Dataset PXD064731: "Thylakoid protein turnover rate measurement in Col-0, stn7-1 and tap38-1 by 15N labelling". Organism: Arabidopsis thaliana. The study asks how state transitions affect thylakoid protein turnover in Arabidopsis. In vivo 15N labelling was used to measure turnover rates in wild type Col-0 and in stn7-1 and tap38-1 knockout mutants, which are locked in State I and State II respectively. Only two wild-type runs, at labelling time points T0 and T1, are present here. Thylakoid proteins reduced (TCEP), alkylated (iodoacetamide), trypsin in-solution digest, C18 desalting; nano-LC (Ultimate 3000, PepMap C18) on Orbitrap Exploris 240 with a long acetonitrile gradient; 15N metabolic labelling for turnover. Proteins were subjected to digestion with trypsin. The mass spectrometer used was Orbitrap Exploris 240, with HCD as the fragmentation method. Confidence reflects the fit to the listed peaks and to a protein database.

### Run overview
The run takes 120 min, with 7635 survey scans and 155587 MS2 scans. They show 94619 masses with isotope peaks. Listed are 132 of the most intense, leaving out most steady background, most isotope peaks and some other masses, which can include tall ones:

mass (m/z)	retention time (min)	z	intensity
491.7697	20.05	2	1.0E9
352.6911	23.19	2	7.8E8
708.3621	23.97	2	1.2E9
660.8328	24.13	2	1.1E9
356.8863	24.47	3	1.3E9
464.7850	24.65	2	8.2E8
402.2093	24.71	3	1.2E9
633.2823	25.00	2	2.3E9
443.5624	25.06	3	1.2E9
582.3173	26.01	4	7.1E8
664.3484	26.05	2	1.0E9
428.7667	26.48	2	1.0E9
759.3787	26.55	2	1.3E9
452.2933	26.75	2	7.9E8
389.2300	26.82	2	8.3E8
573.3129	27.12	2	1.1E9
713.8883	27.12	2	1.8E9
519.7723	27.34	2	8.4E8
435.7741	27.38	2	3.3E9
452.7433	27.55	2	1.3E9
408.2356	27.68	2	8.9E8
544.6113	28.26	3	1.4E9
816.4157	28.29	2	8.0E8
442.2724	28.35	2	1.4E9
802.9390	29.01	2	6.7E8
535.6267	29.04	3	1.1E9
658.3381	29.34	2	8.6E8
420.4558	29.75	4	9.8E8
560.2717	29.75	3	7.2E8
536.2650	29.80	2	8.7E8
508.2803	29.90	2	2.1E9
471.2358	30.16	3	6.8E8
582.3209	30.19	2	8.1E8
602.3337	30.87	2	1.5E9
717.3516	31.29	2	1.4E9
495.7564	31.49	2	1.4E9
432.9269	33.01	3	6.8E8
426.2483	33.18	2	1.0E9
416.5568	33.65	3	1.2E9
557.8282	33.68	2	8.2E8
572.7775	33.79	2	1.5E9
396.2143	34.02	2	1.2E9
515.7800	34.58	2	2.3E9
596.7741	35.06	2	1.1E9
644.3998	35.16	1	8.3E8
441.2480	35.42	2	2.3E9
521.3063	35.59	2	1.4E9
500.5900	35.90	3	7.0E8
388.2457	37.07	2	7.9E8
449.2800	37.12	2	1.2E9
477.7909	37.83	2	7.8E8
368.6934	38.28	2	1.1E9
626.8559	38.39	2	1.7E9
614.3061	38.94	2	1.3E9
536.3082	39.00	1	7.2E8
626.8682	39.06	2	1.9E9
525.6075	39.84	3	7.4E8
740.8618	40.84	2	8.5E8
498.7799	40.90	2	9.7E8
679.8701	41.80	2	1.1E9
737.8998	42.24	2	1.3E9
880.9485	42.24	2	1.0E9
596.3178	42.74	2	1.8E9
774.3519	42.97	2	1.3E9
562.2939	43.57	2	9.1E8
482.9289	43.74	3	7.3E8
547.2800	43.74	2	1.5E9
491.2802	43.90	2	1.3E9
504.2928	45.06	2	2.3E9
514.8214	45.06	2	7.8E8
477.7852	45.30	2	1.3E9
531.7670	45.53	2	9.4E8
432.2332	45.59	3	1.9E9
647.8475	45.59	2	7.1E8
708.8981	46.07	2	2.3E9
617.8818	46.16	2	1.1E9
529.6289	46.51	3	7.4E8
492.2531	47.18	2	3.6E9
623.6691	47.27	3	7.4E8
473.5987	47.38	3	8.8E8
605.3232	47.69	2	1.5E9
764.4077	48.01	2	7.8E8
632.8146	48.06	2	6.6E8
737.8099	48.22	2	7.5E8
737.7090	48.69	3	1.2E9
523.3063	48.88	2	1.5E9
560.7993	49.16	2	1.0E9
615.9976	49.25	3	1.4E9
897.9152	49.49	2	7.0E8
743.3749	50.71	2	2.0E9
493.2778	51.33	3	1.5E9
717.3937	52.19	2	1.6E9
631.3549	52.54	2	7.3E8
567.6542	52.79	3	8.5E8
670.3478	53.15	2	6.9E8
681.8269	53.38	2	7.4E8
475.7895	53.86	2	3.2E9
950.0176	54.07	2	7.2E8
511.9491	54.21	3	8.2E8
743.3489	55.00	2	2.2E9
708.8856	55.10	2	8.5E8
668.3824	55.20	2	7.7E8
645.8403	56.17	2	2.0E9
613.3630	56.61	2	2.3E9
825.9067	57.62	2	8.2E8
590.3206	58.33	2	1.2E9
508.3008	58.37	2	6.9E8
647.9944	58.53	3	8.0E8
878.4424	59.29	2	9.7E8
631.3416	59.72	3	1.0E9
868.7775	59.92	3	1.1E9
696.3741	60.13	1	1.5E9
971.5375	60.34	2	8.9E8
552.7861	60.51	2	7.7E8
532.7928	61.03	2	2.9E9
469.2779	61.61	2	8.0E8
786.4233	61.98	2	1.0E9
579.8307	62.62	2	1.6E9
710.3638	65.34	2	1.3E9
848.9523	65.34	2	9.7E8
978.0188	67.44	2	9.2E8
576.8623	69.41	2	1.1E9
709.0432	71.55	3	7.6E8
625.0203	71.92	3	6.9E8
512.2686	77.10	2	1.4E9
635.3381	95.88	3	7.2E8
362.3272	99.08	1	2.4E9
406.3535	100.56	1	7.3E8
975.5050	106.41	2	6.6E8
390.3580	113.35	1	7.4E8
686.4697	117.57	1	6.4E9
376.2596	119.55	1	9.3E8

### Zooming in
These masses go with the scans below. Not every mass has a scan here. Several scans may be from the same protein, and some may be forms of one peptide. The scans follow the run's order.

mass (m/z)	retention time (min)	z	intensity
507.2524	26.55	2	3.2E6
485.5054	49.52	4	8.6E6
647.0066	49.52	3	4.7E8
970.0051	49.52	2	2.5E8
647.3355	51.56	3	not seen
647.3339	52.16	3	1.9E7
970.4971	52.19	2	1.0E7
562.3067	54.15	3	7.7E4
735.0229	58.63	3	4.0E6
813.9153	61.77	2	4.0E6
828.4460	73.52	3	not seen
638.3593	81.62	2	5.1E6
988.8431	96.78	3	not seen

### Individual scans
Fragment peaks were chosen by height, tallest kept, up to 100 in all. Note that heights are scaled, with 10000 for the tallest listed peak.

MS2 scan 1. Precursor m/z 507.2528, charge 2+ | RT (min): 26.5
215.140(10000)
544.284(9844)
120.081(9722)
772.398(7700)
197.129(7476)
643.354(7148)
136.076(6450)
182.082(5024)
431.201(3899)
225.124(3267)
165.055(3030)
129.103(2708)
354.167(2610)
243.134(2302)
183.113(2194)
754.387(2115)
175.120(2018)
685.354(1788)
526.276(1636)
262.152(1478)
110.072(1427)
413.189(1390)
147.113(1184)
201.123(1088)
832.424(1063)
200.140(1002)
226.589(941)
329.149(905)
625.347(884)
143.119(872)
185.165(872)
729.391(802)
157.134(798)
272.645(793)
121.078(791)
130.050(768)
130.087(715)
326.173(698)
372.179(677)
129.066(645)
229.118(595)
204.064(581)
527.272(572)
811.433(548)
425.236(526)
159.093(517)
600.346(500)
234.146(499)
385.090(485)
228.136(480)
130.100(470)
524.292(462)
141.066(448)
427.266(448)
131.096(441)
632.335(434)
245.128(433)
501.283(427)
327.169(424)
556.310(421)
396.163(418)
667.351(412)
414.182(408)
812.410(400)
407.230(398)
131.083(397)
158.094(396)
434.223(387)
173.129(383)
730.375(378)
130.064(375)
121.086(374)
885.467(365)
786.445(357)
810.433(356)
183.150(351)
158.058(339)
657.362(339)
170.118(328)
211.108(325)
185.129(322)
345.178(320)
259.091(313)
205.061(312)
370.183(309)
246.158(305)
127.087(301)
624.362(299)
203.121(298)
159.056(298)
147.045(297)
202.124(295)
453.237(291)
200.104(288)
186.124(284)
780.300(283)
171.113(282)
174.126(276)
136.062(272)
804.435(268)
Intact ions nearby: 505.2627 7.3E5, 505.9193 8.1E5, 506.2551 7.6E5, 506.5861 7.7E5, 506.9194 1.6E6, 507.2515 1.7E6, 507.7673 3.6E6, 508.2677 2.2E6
Assignment: KAQVEEFY (prob. 0.50); or another sequence or form (prob. 0.50)
Source protein: Photosystem I reaction center subunit II-1, chloroplastic (psaD1, Q9S7H1) (or a close relative), if the peptide is right
Fragment assignments:
120.081,imm(F)
121.086,imm(F) M+1
136.076,imm(Y)
182.082,y(1)
183.113,b(2)-NH3
200.140,b(2)
329.149,y(2)
427.266,b(4)
556.310,b(5)
657.362,a(6)
685.354,b(6)
832.424,b(7)

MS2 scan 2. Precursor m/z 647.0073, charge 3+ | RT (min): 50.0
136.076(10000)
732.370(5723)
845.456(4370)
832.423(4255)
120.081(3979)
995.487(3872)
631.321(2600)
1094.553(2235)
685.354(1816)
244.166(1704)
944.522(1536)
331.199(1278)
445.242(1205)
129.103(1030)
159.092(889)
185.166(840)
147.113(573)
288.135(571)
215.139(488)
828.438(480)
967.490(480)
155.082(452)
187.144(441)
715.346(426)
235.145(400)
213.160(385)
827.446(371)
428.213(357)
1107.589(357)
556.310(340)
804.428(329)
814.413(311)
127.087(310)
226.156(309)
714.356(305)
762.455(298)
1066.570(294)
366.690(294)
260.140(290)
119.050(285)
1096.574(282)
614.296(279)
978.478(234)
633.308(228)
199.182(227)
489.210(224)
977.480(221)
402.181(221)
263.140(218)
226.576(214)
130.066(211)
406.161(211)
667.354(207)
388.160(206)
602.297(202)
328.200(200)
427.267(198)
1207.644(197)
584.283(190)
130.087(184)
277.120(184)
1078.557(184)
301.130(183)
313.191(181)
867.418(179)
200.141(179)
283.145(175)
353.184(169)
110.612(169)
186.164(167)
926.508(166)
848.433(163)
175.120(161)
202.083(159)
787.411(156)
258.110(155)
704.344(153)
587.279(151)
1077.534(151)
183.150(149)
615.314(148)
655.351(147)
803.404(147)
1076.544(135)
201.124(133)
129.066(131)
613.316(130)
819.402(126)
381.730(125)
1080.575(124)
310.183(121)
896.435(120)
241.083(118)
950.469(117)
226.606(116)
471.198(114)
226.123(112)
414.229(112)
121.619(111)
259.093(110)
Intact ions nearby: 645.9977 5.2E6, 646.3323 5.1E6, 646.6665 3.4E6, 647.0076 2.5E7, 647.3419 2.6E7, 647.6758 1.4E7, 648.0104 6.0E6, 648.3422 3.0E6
Assignment: KAQVEEFYVITWNSPK (prob. 0.99)
Source protein: Photosystem I reaction center subunit II-1, chloroplastic (psaD1, Q9S7H1) (or a close relative)
Fragment assignments:
120.081,imm(F)
129.103,y(1)-H2O
130.087,y(1)-NH3
136.076,imm(Y)
147.113,y(1)
159.092,imm(W)
185.166,internal VI-CO
187.144,internal IT-CO
200.141,b(2)
202.083,internal NS
213.160,internal VI
215.139,internal IT
226.156,y(2)-H2O
235.145,internal YV-CO
241.083,internal EE-H2O
244.166,y(2)
259.093,internal EE
260.140,internal TW-CO
263.140,internal YV
277.120,internal EF
288.135,internal TW
301.130,internal WN
313.191,y(3)-H2O
328.200,b(3)
331.199,y(3)
366.690,y(6)++
388.160,internal WNS
402.181,internal TWN
406.161,internal EEF
414.229,y(7)-H2O++
427.267,b(4)
428.213,y(4)-NH3
445.242,y(4)
489.210,internal TWNS
556.310,b(5)
613.316,y(5)-H2O
614.296,y(5)-NH3
631.321,y(5)
685.354,b(6)
714.356,y(6)-H2O
715.346,y(6)-NH3
732.370,y(6)
804.428,a(7)
814.413,b(7)-H2O
827.446,y(7)-H2O
832.423,b(7)
845.456,y(7)
848.433,b(14)++
926.508,y(8)-H2O
944.522,y(8)
967.490,a(8)
977.480,b(8)-H2O
978.478,b(8)-H2O M+1
995.487,b(8)
1076.544,b(9)-H2O
1077.534,b(9)-NH3
1094.553,b(9)
1107.589,y(9)
1207.644,b(10)

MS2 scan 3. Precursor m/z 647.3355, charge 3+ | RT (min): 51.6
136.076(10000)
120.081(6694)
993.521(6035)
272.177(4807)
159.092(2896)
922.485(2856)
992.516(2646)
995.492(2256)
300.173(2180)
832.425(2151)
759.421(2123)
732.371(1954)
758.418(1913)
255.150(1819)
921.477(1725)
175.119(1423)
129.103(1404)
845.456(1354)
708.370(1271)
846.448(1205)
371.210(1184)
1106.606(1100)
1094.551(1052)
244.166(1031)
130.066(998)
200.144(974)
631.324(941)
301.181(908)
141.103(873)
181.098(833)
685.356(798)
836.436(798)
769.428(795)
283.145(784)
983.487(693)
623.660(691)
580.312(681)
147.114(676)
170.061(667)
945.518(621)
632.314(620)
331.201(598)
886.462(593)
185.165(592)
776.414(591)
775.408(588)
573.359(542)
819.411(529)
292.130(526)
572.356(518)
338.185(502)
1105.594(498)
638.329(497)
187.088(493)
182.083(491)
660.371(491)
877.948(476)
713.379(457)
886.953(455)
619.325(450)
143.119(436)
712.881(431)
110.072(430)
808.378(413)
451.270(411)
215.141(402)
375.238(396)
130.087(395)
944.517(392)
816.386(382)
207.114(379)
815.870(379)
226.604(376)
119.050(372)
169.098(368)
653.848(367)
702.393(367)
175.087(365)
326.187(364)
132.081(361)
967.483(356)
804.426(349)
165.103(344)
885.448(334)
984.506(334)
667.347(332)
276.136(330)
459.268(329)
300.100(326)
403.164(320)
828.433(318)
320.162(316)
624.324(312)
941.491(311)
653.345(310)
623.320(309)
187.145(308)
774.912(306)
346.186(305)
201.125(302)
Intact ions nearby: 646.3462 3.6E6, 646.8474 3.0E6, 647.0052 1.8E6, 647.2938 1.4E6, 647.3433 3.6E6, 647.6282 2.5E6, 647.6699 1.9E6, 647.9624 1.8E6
Assignment: KAQVEEFYVITWNSPK via the M+1 peak (prob. 0.70); or KAQVEEFYVITWN(+0.98)SPK (prob. 0.05); or another sequence or form (prob. 0.25)
Source protein: Photosystem I reaction center subunit II-1, chloroplastic (psaD1, Q9S7H1) (or a close relative), if the peptide is right
Fragment assignments under the best match:
120.081,imm(F)
129.103,y(1)-H2O
130.087,y(1)-NH3
136.076,imm(Y)
147.114,y(1)
159.092,imm(W)
200.144,b(2)
244.166,y(2)
331.201,y(3)
619.325,y(10)-NH3++
631.324,y(5)
667.347,b(6)-H2O
685.356,b(6)
732.371,y(6)
804.426,a(7)
828.433,y(7)-NH3
832.425,b(7)
845.456,y(7)
944.517,y(8)
945.518,y(8) M+1
995.492,b(8)
1094.551,b(9)

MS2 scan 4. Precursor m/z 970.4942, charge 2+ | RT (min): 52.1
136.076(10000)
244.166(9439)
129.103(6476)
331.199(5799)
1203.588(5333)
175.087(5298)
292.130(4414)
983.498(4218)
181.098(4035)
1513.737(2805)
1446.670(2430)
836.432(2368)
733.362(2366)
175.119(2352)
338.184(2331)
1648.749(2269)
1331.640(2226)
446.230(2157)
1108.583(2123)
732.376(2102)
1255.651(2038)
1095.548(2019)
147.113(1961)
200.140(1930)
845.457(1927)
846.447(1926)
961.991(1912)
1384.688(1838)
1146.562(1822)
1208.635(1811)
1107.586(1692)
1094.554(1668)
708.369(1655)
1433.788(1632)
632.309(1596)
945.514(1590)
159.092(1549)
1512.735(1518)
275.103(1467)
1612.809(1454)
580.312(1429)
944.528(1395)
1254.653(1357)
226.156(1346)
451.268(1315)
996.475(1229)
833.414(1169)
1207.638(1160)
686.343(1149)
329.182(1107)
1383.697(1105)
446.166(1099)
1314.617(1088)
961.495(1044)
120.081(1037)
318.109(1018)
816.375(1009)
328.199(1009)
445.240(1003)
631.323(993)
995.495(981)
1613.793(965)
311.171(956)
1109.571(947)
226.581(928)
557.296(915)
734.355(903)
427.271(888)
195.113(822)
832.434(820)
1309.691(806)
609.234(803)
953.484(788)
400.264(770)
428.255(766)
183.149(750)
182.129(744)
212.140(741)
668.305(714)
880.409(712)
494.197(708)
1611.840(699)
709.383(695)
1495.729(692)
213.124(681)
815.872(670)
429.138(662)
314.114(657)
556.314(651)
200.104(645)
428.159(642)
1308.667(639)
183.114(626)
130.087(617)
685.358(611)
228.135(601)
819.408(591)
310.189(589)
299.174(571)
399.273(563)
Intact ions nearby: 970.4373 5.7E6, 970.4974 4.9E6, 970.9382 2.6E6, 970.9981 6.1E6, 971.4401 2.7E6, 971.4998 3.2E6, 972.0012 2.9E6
Against scan 2, the neutral mass is about 0.97 Da heavier. Shared peaks include that scan's b(6), b(7), b(8), b(9), b(10), y(1), y(2) and y(3). Shifted by that mass: that scan's y(5) to 632.309, y(7) to 846.447, y(8) to 945.514, y(9) to 1108.583.
Assignment: KAQVEEFYVITWN(+0.98)SPK (prob. 0.75); or another sequence or form (prob. 0.25)
Source protein: Photosystem I reaction center subunit II-1, chloroplastic (psaD1, Q9S7H1) (or a close relative), if the peptide is right
Fragment assignments:
120.081,imm(F)
129.103,y(1)-H2O
130.087,y(1)-NH3
136.076,imm(Y)
147.113,y(1)
159.092,imm(W)
182.129,b(2)-H2O
183.114,b(2)-NH3
200.140,b(2)
226.156,y(2)-H2O
244.166,y(2)
299.174,internal AQV
310.189,b(3)-H2O
311.171,b(3)-NH3
328.199,b(3)
331.199,y(3)
399.273,a(4)
427.271,b(4)
446.230,y(4)
556.314,b(5)
632.309,y(5)
685.358,b(6)
733.362,y(6)
832.434,b(7)
846.447,y(7)
945.514,y(8)
961.495,parent-H2O++
961.991,parent-NH3++
995.495,b(8)
1094.554,b(9)
1108.583,y(9)
1207.638,b(10)
1255.651,y(10)
1308.667,b(11)
1384.688,y(11)
1495.729,y(12)-H2O
1513.737,y(12)
1612.809,y(13)

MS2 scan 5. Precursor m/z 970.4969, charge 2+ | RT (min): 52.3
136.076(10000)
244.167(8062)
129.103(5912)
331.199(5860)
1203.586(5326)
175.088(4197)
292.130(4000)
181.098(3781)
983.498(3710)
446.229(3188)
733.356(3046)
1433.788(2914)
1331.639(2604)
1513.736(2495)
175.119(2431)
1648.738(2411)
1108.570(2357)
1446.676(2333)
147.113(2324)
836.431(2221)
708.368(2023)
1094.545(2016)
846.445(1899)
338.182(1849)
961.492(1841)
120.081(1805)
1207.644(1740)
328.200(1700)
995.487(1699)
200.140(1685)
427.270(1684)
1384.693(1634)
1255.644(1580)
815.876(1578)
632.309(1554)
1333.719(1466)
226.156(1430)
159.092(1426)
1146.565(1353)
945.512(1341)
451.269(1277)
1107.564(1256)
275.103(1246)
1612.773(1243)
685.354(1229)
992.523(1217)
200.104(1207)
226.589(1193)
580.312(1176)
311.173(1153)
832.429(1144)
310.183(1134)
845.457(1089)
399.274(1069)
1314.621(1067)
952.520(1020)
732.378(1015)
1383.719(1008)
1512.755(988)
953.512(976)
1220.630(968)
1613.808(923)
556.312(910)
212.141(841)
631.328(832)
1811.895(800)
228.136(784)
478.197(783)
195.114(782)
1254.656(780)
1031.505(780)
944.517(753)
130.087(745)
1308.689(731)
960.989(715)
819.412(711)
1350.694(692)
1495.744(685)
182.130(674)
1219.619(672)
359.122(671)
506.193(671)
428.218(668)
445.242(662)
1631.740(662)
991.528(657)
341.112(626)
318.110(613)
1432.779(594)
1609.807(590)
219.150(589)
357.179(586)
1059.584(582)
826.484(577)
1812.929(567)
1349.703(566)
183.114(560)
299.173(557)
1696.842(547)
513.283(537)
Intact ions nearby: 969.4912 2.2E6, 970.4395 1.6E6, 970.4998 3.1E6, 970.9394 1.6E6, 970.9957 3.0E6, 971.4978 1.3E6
Relative to scan 2, the neutral mass is about 0.98 Da heavier. Recurring here: that scan's b(6), b(7), b(8), b(9), b(10), y(1), y(2) and y(3). Moved by the same mass: that scan's y(4) to 446.229, y(5) to 632.309, y(6) to 733.356, y(7) to 846.445, y(8) to 945.512.
Assignment: KAQVEEFYVITWN(+0.98)SPK (prob. 0.95)
Source protein: Photosystem I reaction center subunit II-1, chloroplastic (psaD1, Q9S7H1) (or a close relative)
Fragment assignments:
120.081,imm(F)
129.103,y(1)-H2O
130.087,y(1)-NH3
136.076,imm(Y)
147.113,y(1)
159.092,imm(W)
182.130,b(2)-H2O
183.114,b(2)-NH3
200.104,internal AQ
200.140,b(2)
226.156,y(2)-H2O
228.136,internal QV
244.167,y(2)
299.173,internal AQV
311.173,b(3)-NH3
328.200,b(3)
331.199,y(3)
357.179,internal QVE
399.274,a(4)
427.270,b(4)
428.218,y(4)-H2O
446.229,y(4)
556.312,b(5)
632.309,y(5)
685.354,b(6)
733.356,y(6)
832.429,b(7)
846.445,y(7)
945.512,y(8)
961.492,parent-H2O++
995.487,b(8)
1094.545,b(9)
1108.570,y(9)
1207.644,b(10)
1255.644,y(10)
1308.689,b(11)
1384.693,y(11)
1513.736,y(12)
1609.807,b(13)
1612.773,y(13)
1696.842,b(14)
1811.895,y(15)

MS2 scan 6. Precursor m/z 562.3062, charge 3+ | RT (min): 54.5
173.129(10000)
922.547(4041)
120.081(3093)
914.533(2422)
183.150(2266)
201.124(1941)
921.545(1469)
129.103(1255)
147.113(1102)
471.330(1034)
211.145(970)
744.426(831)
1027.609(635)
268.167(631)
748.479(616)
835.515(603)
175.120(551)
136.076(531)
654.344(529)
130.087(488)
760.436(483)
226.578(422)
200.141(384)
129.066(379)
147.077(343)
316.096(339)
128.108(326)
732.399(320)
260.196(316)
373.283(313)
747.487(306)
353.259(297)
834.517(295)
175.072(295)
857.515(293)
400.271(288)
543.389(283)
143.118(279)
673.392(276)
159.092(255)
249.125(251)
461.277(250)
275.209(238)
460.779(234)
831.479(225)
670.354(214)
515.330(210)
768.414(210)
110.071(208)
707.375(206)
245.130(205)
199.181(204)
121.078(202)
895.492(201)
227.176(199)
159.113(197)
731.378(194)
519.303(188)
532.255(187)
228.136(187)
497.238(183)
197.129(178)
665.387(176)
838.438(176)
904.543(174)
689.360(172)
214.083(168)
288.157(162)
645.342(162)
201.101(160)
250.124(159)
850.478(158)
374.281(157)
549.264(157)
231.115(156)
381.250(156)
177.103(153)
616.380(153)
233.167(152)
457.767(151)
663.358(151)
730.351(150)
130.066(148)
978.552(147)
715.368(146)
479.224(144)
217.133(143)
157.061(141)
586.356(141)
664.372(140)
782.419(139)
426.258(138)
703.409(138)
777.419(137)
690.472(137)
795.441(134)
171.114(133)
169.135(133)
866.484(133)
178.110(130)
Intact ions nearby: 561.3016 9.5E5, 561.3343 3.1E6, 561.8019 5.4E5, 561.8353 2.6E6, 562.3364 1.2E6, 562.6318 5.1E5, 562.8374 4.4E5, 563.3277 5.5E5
Assignment: PNTPSPIFAGSTGGLLR (prob. 0.85); or another sequence or form (prob. 0.15)
Source protein: Photosystem I reaction center subunit II-1, chloroplastic (psaD1, Q9S7H1) (or a close relative)
Fragment assignments:
120.081,imm(F)
175.120,y(1)
479.224,b(5)-H2O
497.238,b(5)
515.330,y(5)
616.380,y(6)
689.360,b(7)-H2O
703.409,y(7)
707.375,b(7)
760.436,y(8)
831.479,y(9)
978.552,y(10)

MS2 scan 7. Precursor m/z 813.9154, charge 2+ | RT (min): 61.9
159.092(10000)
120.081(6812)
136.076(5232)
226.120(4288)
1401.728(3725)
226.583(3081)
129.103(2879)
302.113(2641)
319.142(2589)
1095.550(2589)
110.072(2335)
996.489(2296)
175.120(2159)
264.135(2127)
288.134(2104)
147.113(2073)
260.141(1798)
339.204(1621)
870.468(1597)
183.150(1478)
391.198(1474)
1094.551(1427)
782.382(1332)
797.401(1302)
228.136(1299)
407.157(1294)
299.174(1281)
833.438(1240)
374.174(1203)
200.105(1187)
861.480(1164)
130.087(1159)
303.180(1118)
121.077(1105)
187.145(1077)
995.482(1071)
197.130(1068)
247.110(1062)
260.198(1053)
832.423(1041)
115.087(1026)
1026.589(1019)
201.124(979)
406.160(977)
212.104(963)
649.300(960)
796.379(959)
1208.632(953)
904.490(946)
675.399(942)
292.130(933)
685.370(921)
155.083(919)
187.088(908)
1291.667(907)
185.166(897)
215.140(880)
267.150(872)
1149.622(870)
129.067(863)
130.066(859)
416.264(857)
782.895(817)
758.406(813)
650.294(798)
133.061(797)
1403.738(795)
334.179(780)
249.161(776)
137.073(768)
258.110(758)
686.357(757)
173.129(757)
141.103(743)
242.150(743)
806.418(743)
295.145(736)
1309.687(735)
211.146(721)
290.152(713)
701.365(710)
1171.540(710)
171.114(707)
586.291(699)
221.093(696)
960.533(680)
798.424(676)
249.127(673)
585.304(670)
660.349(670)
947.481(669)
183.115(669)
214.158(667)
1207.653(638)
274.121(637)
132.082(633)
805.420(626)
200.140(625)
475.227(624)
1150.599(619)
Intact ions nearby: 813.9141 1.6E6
Relative to scan 2, this peptide measures about 312.18 Da lighter. The peaks in common include scan 2's b(2), b(7), b(8), b(9) and b(10). Moved by the same mass: that scan's y(4) to 133.061 (y(1) here), y(5) to 319.142 (y(2) here).
Assignment: KAQVEEFYVITWN (prob. 0.85); or another sequence or form (prob. 0.15)
Source protein: Photosystem I reaction center subunit II-1, chloroplastic (psaD1, Q9S7H1) (or a close relative)
Fragment assignments:
120.081,imm(F)
133.061,y(1)
136.076,imm(Y)
159.092,imm(W)
183.115,b(2)-NH3
200.140,b(2)
299.174,internal AQV
302.113,y(2)-NH3
319.142,y(2)
334.179,b(6)-H2O++
406.160,internal EEF
832.423,b(7)
995.482,b(8)
1094.551,b(9)
1207.653,b(10)
1291.667,b(11)-NH3

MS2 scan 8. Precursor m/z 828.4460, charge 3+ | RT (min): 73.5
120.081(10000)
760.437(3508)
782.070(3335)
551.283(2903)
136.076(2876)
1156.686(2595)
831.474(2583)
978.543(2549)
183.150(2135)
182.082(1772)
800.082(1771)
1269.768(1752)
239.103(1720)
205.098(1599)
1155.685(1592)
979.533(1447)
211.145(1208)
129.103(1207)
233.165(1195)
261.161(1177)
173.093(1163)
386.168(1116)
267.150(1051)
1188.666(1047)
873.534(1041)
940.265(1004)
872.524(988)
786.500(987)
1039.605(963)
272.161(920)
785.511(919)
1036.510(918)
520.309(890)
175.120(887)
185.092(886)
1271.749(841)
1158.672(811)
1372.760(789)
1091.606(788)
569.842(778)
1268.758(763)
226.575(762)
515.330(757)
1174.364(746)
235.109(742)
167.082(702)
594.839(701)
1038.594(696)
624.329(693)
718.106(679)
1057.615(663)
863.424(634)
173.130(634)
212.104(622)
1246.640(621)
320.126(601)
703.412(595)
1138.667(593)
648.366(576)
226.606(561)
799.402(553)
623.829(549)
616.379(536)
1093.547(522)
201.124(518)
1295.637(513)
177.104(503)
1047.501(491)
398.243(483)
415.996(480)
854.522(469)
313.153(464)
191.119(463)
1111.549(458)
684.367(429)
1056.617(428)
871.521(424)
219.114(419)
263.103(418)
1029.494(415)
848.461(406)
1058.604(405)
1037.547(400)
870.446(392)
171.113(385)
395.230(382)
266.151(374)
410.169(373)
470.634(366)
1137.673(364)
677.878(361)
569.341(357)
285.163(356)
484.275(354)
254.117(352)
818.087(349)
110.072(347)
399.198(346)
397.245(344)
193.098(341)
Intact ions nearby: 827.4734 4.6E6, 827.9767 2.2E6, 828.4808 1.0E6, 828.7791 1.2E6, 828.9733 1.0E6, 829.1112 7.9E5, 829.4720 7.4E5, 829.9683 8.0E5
Compared with scan 6, the neutral mass is about 798.42 Da heavier. Shared peaks include that scan's y(1), y(5), y(6), y(7), y(8), y(9) and y(10). Moved by the same mass: that scan's b(5) to 1295.637 (b(12) here).
Assignment: FTPPQLDPNTPSPIFAGSTGGLLR (prob. 0.99)
Source protein: Photosystem I reaction center subunit II-1, chloroplastic (psaD1, Q9S7H1) (or a close relative)
Fragment assignments:
120.081,imm(F)
175.120,y(1)
313.153,internal PNT
395.230,internal PSPI
515.330,y(5)
551.283,internal PPQLD
594.839,y(12)++
616.379,y(6)
677.878,y(14)-H2O++
684.367,b(6)
703.412,y(7)
760.437,y(8)
799.402,b(7)
831.474,y(9)
978.543,y(10)
1091.606,y(11)
1093.547,b(10)-H2O
1111.549,b(10)
1188.666,y(12)
1295.637,b(12)
1372.760,y(14)

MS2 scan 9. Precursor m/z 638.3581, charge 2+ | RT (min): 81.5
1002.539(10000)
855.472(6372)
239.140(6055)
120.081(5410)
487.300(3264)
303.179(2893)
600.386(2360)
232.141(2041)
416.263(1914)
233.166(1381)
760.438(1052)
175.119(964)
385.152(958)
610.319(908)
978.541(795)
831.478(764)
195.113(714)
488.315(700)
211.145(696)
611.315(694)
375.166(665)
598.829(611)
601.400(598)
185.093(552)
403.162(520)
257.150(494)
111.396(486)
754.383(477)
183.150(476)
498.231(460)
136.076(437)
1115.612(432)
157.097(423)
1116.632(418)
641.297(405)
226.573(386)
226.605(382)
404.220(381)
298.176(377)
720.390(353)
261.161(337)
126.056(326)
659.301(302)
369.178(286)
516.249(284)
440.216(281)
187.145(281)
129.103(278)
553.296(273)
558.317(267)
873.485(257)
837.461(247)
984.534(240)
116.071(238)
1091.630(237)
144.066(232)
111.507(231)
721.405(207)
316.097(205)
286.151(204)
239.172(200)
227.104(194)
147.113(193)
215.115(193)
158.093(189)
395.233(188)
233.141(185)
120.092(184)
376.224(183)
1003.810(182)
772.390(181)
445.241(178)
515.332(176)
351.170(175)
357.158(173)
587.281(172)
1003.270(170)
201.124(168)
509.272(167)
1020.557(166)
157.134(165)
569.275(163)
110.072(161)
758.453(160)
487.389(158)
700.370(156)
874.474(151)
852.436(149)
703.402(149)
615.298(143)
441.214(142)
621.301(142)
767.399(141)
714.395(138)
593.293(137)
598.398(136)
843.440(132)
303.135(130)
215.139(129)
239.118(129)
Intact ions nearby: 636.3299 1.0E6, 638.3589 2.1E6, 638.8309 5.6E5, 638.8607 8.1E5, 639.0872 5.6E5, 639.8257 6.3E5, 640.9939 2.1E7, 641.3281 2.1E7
Against scan 6, the neutral mass is about 409.20 Da lighter. Shared peaks include that scan's y(1), y(5), y(7), y(8), y(9) and y(10). Shifted by that mass: that scan's b(7) to 298.176 (b(3) here).
Assignment: SPIFAGSTGGLLR (prob. 0.60); or another sequence or form (prob. 0.40)
Source protein: Photosystem I reaction center subunit II-1, chloroplastic (psaD1, Q9S7H1) (or a close relative), if the peptide is right
Fragment assignments:
120.081,imm(F)
157.097,a(2)
158.093,y(1)-NH3
175.119,y(1)
185.093,b(2)
298.176,b(3)
445.241,b(4)
515.332,y(5)
703.402,y(7)
760.438,y(8)
831.478,y(9)
978.541,y(10)
1091.630,y(11)

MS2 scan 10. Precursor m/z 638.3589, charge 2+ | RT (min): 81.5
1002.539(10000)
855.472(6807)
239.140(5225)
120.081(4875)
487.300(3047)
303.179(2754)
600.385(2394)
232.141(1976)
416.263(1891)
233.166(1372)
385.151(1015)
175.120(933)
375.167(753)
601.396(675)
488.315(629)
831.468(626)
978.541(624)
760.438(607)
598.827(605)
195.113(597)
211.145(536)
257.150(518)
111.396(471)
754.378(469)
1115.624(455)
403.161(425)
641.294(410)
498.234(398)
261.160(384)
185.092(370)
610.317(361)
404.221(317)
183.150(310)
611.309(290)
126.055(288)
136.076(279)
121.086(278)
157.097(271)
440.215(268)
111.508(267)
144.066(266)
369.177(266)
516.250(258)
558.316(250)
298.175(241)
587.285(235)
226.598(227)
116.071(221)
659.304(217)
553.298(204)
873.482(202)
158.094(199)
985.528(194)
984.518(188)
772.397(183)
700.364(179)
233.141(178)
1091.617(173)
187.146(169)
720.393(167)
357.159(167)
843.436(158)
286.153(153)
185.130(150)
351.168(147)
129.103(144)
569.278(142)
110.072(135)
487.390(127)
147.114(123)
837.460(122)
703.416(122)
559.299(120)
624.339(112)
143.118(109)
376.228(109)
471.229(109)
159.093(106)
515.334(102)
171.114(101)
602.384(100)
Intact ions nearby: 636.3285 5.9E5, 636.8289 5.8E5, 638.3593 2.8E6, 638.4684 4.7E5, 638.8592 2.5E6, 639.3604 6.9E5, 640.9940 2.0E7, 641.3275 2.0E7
Relative to scan 6, this peptide measures about 409.19 Da lighter. Recurring here: scan 6's y(1), y(5), y(7), y(8), y(9) and y(10). Shifted by that mass: scan 6's b(7) to 298.175 (b(3) here).
Assignment: SPIFAGSTGGLLR (prob. 0.70); or another sequence or form (prob. 0.30)
Source protein: Photosystem I reaction center subunit II-1, chloroplastic (psaD1, Q9S7H1) (or a close relative), if the peptide is right
Fragment assignments:
120.081,imm(F)
121.086,imm(F) M+1
157.097,a(2)
158.094,y(1)-NH3
175.120,y(1)
185.092,b(2)
298.175,b(3)
515.334,y(5)
703.416,y(7)
760.438,y(8)
831.468,y(9)
978.541,y(10)
1091.617,y(11)

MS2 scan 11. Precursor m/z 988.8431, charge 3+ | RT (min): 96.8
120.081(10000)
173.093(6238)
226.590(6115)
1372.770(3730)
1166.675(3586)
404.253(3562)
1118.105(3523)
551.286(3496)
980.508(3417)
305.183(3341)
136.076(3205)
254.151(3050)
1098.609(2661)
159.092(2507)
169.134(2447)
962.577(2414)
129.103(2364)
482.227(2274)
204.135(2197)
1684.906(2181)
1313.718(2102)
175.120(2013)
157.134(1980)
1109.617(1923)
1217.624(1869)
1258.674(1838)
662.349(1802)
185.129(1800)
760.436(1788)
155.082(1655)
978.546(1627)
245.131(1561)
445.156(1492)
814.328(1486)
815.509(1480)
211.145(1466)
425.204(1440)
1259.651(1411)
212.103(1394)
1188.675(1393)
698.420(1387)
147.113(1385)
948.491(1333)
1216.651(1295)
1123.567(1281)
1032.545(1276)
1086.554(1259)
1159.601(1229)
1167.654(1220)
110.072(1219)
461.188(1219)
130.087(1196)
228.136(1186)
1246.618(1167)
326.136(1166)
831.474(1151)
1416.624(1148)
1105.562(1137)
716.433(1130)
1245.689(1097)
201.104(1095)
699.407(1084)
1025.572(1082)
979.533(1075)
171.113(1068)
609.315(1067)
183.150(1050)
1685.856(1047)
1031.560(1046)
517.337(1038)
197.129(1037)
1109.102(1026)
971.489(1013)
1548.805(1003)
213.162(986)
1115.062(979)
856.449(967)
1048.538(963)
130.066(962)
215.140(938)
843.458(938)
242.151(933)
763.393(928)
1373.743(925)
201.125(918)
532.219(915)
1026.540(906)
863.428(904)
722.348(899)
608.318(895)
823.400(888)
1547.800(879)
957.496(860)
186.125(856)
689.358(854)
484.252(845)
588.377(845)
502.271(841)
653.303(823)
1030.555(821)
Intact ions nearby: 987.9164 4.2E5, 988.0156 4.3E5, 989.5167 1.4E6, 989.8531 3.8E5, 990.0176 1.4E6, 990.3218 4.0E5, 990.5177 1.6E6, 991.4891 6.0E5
Assignment: (+27.99)-EAPVGFTPPQLDPNTPSPIFAGSTGGLLR (prob. 0.40); or another sequence or form (prob. 0.60)
Source protein: Photosystem I reaction center subunit II-1, chloroplastic (psaD1, Q9S7H1) (or a close relative), if the peptide is right
Fragment assignments:
120.081,imm(F)
175.120,y(1)
228.136,internal GGL
254.151,internal PVG
326.136,b(3)
425.204,b(4)
482.227,b(5)
502.271,internal PVGFT
551.286,internal PPQLD
760.436,y(8)
831.474,y(9)
948.491,y(19)-NH3++
978.546,y(10)
1109.102,y(22)-H2O++
1118.105,y(22)++
1159.601,y(23)-H2O++
1188.675,y(12)
1258.674,y(13)-NH3
1372.770,y(14)
1684.906,y(17)

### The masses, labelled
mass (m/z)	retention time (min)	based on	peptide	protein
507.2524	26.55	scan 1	KAQVEEFY (uncertain)	psaD1 (or a close relative), if the peptide is right
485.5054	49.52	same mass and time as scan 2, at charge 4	KAQVEEFYVITWNSPK	psaD1 (or a close relative)
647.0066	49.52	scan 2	KAQVEEFYVITWNSPK	psaD1 (or a close relative)
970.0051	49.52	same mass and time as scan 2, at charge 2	KAQVEEFYVITWNSPK	psaD1 (or a close relative)
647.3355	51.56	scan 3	KAQVEEFYVITWNSPK via the M+1 peak (uncertain)	psaD1 (or a close relative), if the peptide is right
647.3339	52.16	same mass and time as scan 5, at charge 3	KAQVEEFYVITWN(+0.98)SPK	psaD1 (or a close relative)
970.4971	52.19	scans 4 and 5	KAQVEEFYVITWN(+0.98)SPK	psaD1 (or a close relative)
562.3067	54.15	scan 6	PNTPSPIFAGSTGGLLR	psaD1 (or a close relative)
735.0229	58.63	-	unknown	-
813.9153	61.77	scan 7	KAQVEEFYVITWN	psaD1 (or a close relative)
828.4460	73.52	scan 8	FTPPQLDPNTPSPIFAGSTGGLLR	psaD1 (or a close relative)
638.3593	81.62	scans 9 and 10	SPIFAGSTGGLLR (uncertain)	psaD1 (or a close relative), if the peptide is right
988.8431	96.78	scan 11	(+27.99)-EAPVGFTPPQLDPNTPSPIFAGSTGGLLR (only a guess)	psaD1 (or a close relative), if the peptide is right

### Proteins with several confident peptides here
- Scans 2, 5, 6, 7 and 8: 4 peptides of Photosystem I reaction center subunit II-1, chloroplastic (psaD1, Q9S7H1). These scans cover residues 67-106 of its 208 residues. Each could also come from a close relative. Scans 1, 3, 4, 9, 10 and 11 may belong here too.